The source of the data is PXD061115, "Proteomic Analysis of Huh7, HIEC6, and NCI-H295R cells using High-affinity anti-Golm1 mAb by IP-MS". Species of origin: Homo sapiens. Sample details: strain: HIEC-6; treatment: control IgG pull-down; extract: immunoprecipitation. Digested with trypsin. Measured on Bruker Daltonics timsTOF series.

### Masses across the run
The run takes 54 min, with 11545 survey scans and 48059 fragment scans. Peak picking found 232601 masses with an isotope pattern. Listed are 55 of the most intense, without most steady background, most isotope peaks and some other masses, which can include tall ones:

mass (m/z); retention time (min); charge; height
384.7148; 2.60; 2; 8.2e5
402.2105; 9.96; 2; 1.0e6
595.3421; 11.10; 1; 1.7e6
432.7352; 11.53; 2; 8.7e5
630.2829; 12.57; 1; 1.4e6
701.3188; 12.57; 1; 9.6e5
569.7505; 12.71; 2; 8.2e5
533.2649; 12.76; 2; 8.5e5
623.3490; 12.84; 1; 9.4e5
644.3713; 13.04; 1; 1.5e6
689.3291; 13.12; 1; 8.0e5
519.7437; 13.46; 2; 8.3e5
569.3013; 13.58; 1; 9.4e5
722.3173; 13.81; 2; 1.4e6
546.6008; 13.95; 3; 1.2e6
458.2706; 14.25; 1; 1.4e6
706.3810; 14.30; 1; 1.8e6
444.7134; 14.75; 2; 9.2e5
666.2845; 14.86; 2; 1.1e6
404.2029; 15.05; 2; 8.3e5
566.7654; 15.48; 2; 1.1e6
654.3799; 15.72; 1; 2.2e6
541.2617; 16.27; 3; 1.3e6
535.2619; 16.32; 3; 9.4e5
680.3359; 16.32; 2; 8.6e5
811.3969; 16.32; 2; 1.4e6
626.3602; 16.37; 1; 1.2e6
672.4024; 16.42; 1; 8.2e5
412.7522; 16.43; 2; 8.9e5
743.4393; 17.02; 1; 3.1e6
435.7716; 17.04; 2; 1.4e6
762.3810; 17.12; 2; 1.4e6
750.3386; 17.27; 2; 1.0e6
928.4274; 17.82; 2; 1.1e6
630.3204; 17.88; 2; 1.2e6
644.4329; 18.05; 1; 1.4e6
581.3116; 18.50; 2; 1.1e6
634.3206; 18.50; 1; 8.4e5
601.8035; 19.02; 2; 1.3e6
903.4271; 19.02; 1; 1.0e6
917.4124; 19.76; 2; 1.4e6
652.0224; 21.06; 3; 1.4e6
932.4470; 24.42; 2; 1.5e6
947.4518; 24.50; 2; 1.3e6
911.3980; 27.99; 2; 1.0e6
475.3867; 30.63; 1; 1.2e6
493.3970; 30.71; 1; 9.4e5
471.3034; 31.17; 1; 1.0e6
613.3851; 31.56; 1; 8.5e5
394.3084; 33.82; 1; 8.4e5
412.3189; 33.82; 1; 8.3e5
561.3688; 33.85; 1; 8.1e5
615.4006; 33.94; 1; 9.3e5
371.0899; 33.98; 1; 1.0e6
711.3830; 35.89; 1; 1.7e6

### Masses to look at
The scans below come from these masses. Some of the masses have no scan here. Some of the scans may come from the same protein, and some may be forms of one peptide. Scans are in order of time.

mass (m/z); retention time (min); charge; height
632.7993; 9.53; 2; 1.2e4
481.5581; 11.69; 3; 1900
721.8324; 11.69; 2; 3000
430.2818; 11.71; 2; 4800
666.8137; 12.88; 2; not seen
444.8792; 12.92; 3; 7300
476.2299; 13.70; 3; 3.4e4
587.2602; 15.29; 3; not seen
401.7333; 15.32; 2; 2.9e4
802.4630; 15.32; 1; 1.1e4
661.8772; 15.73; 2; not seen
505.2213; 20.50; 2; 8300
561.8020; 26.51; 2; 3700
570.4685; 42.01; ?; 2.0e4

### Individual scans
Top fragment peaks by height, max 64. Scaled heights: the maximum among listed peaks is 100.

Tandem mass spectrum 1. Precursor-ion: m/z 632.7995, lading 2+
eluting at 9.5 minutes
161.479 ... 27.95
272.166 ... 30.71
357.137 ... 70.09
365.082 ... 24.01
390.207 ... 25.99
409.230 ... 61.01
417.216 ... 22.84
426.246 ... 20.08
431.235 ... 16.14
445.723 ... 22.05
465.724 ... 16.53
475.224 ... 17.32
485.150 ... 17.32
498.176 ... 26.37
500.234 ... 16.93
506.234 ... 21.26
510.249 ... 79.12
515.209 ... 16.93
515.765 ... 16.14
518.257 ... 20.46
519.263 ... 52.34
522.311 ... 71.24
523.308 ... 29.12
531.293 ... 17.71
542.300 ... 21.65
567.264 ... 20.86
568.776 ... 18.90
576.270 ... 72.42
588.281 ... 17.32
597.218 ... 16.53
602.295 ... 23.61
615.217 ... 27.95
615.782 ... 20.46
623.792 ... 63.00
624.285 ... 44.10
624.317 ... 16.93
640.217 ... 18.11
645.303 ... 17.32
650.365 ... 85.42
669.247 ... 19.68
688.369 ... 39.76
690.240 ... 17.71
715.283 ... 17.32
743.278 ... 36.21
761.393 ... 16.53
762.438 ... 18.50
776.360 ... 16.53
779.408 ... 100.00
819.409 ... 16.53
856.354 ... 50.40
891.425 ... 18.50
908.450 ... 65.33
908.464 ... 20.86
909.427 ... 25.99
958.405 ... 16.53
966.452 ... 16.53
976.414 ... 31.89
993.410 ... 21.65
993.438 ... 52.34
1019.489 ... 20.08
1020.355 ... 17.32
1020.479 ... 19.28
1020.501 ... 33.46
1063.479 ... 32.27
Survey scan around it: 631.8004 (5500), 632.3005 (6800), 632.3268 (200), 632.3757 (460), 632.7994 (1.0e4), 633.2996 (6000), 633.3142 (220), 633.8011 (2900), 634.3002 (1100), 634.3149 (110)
Annotated peaks:
mz,ion
272.166,y2
409.230,y3
522.311,y4
650.365,y5
779.408,y6
390.207,y6++
908.464,y7
576.270,y9++
357.137,b3
615.217,b5
743.278,b6
856.354,b7
993.410,b8
761.393,y6-H2O
891.425,y7-NH3
445.723,y7-H2O++
1019.489,y8-NH3
510.249,y8-NH3++
567.264,y9-H2O++
597.218,b5-H2O
715.283,a6
623.792,prec-H2O++
624.285,prec-NH3++
500.234,EEQI internal
Likeliest peptide: [Acetyl]-ADQEEQIHPR
Certainty: 90%

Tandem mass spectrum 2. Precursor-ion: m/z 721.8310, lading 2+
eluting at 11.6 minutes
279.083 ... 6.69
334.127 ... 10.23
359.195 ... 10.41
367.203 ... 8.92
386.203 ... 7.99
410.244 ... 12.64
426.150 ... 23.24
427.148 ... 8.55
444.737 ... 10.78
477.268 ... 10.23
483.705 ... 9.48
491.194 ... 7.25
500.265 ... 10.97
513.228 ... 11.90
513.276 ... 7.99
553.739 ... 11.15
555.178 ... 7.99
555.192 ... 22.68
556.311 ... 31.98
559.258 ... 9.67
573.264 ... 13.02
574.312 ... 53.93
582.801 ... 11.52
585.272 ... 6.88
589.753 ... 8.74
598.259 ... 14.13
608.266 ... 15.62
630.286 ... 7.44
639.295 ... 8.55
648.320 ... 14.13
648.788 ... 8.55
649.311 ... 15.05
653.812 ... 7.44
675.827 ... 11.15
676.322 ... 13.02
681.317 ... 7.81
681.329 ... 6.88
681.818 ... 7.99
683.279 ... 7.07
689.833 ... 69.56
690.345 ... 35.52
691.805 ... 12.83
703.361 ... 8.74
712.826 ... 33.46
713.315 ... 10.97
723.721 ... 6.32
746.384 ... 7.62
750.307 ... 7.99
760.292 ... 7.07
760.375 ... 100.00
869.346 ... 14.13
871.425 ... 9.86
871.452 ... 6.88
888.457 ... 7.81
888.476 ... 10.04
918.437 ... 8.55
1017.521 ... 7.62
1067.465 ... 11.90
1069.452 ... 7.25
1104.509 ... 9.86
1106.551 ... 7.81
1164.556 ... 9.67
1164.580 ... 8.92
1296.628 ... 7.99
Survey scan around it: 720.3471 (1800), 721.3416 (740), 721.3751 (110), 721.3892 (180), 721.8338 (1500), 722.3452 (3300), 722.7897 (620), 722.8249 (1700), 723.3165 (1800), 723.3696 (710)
Annotated peaks:
mz,ion
477.268,y4
574.312,y5
703.361,y6
760.375,y7
888.476,y8
444.737,y8++
1017.521,y9
1164.580,y10
582.801,y10++
648.320,y11++
279.083,b2
426.150,b3
555.192,b4
683.279,b5
869.346,b7
483.705,b8++
1067.465,b9
598.259,b10++
648.788,b11++
359.195,y3-NH3
556.311,y5-H2O
871.452,y8-NH3
500.265,y9-H2O++
491.194,b4-CH4SO
589.753,b10-NH3++
689.833,prec-CH4SO++
712.826,prec-H2O++
713.315,prec-NH3++
Likeliest peptide: M[Oxidation]MFEKGEPTQTK
Certainty: 95%
Other contenders: MM[Oxidation]FEKGEPTQTK [5%]
These differ only in where the modification sits.

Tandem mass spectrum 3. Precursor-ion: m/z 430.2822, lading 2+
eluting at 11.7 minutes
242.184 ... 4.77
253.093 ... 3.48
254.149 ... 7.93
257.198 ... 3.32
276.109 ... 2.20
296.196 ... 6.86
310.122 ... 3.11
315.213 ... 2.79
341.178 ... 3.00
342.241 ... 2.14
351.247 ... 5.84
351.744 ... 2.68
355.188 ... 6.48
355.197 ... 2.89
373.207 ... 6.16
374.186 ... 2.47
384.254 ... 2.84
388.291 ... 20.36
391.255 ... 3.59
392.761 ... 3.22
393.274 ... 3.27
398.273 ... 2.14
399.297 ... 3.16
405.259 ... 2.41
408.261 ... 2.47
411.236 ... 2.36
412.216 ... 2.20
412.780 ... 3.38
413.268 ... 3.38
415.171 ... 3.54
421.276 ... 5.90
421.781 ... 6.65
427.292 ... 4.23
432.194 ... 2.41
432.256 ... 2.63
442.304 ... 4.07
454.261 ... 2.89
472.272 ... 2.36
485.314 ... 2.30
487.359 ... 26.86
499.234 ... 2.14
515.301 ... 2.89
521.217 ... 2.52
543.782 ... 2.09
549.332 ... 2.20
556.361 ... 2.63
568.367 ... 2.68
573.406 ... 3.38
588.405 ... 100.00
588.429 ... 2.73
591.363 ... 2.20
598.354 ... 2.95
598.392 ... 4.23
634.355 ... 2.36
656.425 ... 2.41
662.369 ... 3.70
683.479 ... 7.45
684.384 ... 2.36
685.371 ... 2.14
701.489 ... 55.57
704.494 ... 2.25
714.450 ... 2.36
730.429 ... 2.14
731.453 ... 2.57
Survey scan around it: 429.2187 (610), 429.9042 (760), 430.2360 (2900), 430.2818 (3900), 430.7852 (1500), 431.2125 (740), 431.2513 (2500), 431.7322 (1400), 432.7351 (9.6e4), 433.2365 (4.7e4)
Annotated peaks:
mz,ion
388.291,y3
487.359,y4
588.405,y5
701.489,y6
351.247,y6++
373.207,b4
472.272,b5
257.198,y2-H2O
683.479,y6-H2O
342.241,y6-H2O++
254.149,b3-H2O
355.197,b4-H2O
454.261,b5-H2O
421.276,prec-H2O++
242.184,LK internal
427.292,LTVL internal
Likeliest peptide: GTLTVLKK
Certainty: 95%

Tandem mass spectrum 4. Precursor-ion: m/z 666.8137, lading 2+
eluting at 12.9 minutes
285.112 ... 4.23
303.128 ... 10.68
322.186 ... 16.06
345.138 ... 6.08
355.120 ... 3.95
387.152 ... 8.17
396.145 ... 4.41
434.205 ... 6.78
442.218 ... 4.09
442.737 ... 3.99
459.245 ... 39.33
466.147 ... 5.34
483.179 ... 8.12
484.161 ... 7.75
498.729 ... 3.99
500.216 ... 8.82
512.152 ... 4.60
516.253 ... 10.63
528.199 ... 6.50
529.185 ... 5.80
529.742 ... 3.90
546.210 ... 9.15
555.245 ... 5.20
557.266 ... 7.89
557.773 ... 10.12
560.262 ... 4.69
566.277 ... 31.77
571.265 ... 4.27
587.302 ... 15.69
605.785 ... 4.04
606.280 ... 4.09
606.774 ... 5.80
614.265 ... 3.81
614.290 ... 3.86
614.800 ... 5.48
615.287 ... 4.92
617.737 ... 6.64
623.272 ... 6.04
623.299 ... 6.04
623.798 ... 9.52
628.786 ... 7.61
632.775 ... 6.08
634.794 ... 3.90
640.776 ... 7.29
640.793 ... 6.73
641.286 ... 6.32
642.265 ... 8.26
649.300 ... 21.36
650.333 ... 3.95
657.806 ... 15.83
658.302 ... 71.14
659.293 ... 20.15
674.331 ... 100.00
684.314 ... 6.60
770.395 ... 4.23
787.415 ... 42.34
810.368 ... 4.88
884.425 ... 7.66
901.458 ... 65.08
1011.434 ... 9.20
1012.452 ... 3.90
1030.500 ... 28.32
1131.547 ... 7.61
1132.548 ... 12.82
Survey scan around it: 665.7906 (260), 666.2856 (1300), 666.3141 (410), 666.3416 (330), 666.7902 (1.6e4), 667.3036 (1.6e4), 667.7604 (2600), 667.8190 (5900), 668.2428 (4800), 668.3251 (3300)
Annotated peaks:
mz,ion
322.186,y2
459.245,y3
587.302,y4
674.331,y5
787.415,y6
901.458,y7
1030.500,y8
1131.547,y9
566.277,y9++
623.299,y10++
303.128,b3
546.210,b5
659.293,b6
1011.434,b9
442.218,y3-NH3
770.395,y6-NH3
884.425,y7-NH3
614.290,y10-H2O++
528.199,b5-H2O
529.185,b5-NH3
641.286,b6-H2O
642.265,b6-NH3
657.806,prec-H2O++
658.302,prec-NH3++
345.138,NTE internal
Likeliest peptide: SNTENLSQHFR
Certainty: 99%

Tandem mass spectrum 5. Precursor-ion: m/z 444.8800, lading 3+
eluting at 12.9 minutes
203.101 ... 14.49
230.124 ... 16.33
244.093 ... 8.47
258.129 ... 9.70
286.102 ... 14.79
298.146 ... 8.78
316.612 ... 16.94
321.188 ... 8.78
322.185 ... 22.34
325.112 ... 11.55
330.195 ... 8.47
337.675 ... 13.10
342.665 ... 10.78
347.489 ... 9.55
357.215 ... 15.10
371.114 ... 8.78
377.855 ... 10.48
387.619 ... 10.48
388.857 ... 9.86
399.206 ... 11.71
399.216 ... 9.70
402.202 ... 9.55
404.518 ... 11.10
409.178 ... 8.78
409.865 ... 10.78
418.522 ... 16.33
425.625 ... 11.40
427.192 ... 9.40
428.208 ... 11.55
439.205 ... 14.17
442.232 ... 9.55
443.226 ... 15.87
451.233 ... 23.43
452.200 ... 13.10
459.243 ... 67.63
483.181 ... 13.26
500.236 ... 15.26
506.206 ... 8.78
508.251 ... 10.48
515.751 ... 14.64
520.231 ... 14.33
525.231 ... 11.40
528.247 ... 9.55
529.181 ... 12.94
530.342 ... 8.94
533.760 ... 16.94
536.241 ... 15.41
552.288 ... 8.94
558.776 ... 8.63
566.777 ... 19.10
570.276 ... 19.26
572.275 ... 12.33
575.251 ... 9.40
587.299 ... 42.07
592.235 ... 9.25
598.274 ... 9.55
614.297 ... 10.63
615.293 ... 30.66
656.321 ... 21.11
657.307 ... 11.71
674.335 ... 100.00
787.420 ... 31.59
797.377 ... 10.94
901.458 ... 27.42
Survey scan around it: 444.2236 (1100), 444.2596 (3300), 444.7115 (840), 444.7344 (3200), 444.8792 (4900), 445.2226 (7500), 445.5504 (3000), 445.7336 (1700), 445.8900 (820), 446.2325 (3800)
The same neutral mass as scan 4, at another charge and at about the same time. Recurring here: that scan's y2, y3, y4, y5, y6 and y7.
Annotated peaks:
mz,ion
322.185,y2
459.243,y3
230.124,y3++
587.299,y4
674.335,y5
337.675,y5++
787.420,y6
901.458,y7
451.233,y7++
515.751,y8++
377.855,y9+++
570.276,y4-NH3
656.321,y5-H2O
657.307,y5-NH3
442.232,y7-H2O++
614.297,y10-H2O++
286.102,b3-NH3
529.181,b5-NH3
439.205,prec-NH3+++
244.093,EN internal
Likeliest peptide: SNTENLSQHFR
Certainty: 99%

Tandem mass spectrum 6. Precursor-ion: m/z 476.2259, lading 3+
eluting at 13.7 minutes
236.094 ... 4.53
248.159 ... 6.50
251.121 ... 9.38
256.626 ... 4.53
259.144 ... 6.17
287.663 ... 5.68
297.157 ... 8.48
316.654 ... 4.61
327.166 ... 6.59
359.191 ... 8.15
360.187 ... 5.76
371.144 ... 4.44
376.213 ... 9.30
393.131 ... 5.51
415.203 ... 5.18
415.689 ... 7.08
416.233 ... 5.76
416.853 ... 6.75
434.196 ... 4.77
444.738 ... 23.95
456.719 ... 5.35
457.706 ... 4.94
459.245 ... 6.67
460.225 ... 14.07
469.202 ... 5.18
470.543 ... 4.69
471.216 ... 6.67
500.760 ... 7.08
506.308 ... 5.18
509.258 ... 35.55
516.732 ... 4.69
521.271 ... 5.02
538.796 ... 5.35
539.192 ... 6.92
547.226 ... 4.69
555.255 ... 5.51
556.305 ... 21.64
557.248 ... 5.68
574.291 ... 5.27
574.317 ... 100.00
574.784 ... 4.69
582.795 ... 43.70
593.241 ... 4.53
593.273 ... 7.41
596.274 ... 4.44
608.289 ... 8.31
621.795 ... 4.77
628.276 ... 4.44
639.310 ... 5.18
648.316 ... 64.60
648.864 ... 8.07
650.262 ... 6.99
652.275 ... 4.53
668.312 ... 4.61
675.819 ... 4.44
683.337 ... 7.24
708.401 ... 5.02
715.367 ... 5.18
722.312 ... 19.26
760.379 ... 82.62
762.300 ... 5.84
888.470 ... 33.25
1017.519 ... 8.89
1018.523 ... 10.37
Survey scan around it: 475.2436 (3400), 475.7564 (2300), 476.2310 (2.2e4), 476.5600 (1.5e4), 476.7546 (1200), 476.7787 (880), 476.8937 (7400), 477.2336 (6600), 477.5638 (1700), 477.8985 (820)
Against scan 2, this peptide measures about 15.99 Da lighter. The peaks in common include that scan's y5, y7, y8, y8++, y9, y10++ and y11++. Shifted by that mass: that scan's b4 to 539.192.
Annotated peaks:
mz,ion
248.159,y2
376.213,y3
574.317,y5
287.663,y5++
760.379,y7
888.470,y8
444.738,y8++
1017.519,y9
509.258,y9++
582.795,y10++
648.316,y11++
539.192,b4
359.191,y3-NH3
459.245,y4-H2O
556.305,y5-H2O
574.291,y10-NH3++
639.310,y11-H2O++
650.262,b5-NH3
470.543,prec-NH3+++
327.166,PTQ internal
1018.523,y9 isotope
Likeliest peptide: MMFEKGEPTQTK
Certainty: 99%

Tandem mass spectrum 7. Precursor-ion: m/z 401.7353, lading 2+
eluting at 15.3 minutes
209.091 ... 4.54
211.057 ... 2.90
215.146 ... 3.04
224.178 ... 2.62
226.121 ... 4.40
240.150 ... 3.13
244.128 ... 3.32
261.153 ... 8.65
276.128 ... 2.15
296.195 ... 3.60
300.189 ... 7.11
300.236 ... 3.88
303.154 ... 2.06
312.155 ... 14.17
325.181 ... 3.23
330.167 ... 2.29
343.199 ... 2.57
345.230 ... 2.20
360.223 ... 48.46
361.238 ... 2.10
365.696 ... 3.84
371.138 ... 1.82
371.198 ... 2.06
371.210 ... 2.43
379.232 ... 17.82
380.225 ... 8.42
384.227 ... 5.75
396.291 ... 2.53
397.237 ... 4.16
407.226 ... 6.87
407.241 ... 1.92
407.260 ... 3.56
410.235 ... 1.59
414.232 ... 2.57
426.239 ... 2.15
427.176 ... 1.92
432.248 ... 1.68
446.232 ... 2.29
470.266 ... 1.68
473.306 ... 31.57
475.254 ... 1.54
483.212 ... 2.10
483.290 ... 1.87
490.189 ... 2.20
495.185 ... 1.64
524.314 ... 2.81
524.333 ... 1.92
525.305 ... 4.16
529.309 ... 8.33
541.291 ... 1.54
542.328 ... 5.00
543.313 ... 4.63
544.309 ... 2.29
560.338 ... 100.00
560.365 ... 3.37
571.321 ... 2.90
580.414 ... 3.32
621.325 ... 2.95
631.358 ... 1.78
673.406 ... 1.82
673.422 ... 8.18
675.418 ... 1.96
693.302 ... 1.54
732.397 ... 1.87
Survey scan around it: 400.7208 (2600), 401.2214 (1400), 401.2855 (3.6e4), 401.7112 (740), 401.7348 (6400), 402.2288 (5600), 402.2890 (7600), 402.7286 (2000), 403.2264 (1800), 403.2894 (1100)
Annotated peaks:
mz,ion
261.153,y2
360.223,y3
473.306,y4
560.338,y5
673.422,y6
330.167,b3
244.128,y2-NH3
343.199,y3-NH3
543.313,y5-NH3
312.155,b3-H2O
300.189,SLV internal
414.232,SLVN internal
Likeliest peptide: ELSLVNK
Certainty: 99%

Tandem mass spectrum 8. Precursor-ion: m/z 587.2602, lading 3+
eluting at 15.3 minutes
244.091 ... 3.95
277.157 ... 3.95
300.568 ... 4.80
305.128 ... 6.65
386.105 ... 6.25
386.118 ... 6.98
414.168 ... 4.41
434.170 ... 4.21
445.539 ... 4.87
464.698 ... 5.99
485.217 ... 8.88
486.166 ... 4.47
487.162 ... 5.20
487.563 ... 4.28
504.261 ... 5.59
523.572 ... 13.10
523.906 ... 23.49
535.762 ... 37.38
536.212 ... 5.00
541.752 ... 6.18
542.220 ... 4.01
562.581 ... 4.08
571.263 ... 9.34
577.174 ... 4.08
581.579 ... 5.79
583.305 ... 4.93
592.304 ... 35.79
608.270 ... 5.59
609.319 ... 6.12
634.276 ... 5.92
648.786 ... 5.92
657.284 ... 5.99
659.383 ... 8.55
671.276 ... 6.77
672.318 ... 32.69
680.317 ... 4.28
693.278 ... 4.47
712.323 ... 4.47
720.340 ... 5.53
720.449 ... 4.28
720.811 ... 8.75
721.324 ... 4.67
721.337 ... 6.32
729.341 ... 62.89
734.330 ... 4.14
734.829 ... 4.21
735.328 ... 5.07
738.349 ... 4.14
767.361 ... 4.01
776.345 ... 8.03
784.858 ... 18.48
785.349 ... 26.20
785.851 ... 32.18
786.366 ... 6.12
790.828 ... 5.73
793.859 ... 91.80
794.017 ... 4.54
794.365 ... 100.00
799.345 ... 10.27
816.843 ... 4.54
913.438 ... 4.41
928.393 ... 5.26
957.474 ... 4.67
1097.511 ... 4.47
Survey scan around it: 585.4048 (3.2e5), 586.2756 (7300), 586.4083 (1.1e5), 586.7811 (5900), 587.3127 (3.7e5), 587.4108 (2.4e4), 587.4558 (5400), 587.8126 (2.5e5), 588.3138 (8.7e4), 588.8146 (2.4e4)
Annotated peaks:
mz,ion
504.261,y4
535.762,y9++
592.304,y10++
672.318,y11++
729.341,y12++
793.859,y13++
577.174,b4
693.278,b11++
720.340,y12-H2O++
784.858,y13-H2O++
785.349,y13-NH3++
581.579,prec-NH3+++
244.091,EN internal
785.851,y13-NH3++ isotope
794.365,y13++ isotope
Likeliest peptide: [Delta:H(2)C(2)]-M[Oxidation]ENC[Carbamidomethyl]LGESRHEVEK
Certainty: 90%

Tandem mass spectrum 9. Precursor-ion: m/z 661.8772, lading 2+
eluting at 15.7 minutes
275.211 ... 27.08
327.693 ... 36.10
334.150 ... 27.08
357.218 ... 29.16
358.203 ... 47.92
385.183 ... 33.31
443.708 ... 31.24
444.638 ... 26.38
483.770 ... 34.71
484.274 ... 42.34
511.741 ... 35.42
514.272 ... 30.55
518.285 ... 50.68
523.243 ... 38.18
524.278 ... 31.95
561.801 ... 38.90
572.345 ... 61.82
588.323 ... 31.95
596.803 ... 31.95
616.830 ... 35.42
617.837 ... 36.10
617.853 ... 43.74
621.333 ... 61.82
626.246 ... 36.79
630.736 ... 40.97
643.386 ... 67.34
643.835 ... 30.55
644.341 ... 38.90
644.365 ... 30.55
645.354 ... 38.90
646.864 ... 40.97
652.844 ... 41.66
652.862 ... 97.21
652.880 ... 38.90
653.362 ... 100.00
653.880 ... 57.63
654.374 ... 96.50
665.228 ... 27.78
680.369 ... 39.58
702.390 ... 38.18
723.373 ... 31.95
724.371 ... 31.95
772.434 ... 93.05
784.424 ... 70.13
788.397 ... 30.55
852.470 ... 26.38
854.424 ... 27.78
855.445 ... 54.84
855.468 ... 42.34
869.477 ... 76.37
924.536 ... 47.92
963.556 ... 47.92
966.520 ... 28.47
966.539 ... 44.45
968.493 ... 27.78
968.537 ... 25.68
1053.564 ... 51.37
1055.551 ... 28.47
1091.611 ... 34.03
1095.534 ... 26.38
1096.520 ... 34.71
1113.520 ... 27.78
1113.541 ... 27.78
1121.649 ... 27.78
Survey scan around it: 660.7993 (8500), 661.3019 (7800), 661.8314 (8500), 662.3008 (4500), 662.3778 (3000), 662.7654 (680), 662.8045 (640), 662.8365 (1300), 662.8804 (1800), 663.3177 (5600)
Annotated peaks:
mz,ion
572.345,y5
643.386,y6
772.434,y7
869.477,y8
966.539,y9
483.770,y9++
1053.564,y10
357.218,b3
680.369,b6
963.556,b9
1091.611,b10
852.470,y8-NH3
518.285,y10-H2O++
652.880,prec-H2O++
653.362,prec-NH3++
484.274,y9++ isotope
Likeliest peptide: LRSPPEALVQGR
Certainty: 99%

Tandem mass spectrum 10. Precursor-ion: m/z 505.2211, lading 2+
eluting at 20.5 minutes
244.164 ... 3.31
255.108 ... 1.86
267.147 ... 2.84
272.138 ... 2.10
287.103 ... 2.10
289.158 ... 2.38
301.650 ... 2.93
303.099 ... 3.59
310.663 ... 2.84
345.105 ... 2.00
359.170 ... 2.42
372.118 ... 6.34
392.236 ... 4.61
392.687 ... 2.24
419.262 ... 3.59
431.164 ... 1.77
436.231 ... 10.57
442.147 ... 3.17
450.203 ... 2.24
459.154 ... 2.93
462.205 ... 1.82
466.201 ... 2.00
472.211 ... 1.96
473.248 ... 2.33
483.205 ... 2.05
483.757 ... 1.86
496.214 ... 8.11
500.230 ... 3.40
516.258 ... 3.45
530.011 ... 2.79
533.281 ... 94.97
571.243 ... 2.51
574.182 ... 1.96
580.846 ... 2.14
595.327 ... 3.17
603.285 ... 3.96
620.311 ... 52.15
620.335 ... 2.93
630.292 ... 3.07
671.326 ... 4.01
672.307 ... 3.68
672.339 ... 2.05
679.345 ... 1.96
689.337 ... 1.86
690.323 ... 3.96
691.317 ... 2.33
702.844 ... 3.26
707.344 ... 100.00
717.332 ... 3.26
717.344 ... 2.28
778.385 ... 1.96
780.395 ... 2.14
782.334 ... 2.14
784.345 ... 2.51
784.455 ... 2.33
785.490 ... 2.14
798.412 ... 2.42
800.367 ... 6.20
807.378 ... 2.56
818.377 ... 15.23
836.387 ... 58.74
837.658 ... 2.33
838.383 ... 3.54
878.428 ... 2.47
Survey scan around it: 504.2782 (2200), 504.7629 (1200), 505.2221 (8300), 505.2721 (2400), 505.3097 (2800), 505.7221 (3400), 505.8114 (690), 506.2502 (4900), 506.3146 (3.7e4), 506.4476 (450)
Annotated peaks:
mz,ion
289.158,y2
436.231,y3
533.281,y4
267.147,y4++
620.311,y5
310.663,y5++
707.344,y6
836.387,y7
303.099,b2
272.138,y2-NH3
516.258,y4-NH3
603.285,y5-NH3
689.337,y6-H2O
690.323,y6-NH3
818.377,y7-H2O
372.118,b3-H2O
459.154,b4-H2O
496.214,prec-H2O++
359.170,PFN internal
Likeliest peptide: [Acetyl]-MESSPFNR
Certainty: 99%

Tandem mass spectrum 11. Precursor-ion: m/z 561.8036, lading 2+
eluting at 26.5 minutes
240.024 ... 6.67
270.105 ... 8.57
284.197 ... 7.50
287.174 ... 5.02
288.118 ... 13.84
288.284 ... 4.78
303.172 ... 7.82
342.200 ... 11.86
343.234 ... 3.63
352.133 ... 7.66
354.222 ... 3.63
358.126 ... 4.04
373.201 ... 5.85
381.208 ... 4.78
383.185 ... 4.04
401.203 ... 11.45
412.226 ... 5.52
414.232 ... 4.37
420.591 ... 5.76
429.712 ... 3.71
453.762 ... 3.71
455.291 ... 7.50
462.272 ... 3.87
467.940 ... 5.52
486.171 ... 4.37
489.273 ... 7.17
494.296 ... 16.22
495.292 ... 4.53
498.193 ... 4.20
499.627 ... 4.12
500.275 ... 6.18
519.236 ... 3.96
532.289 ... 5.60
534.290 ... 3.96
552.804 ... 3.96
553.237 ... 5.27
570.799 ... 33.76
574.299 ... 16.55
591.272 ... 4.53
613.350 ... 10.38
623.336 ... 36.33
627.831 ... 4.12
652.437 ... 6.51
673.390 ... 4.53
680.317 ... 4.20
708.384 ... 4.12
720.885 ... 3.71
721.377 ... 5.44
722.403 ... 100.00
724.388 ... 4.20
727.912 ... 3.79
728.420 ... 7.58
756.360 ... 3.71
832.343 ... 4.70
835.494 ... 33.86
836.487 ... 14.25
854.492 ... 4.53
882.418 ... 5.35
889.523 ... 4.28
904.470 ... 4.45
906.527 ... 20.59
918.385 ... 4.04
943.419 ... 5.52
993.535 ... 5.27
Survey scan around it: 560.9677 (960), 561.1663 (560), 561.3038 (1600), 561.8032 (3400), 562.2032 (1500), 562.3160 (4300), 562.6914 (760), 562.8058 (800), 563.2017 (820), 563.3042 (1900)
Annotated peaks:
mz,ion
381.208,y3
494.296,y4
623.336,y5
722.403,y6
835.494,y7
906.527,y8
453.762,y8++
288.118,b3
401.203,b4
500.275,b5
303.172,y5-H2O++
270.105,b3-H2O
383.185,b4-H2O
724.388,b7-H2O
552.804,prec-H2O++
284.197,AIV internal
342.200,IVE internal
Likeliest peptide: [Acetyl]-SSAIVEIFSK
Certainty: 75%
Other contenders: none of these [25%]

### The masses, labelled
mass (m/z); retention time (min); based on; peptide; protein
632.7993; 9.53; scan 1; [Acetyl]-ADQEEQIHPR; LIMA1
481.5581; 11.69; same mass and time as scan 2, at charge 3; M[Oxidation]MFEKGEPTQTK (site uncertain); LIMA1
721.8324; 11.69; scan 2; M[Oxidation]MFEKGEPTQTK (site uncertain); LIMA1
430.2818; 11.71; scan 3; GTLTVLKK; LIMA1
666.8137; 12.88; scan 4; SNTENLSQHFR; LIMA1
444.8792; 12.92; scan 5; SNTENLSQHFR; LIMA1
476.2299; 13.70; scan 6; MMFEKGEPTQTK; LIMA1
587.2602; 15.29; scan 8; [Delta:H(2)C(2)]-M[Oxidation]ENC[Carbamidomethyl]LGESRHEVEK; LIMA1
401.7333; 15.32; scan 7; ELSLVNK; LIMA1
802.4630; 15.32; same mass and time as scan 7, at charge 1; ELSLVNK; LIMA1
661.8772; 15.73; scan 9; LRSPPEALVQGR; LIMA1
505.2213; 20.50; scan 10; [Acetyl]-MESSPFNR; LIMA1
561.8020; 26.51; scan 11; [Acetyl]-SSAIVEIFSK (uncertain); LIMA1, if the peptide is right
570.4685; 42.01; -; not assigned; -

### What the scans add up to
- Scans 1, 2, 3, 4, 5, 6, 7, 8, 9 and 10: 8 peptides of LIM domain and actin-binding protein 1 (LIMA1, Q9UHB6). These scans cover residues 1-8, 22-28, 55-65, 67-74, 118-127, 130-141, 161-174 and 199-210 of its 759 residues. Scan 11 may belong here too.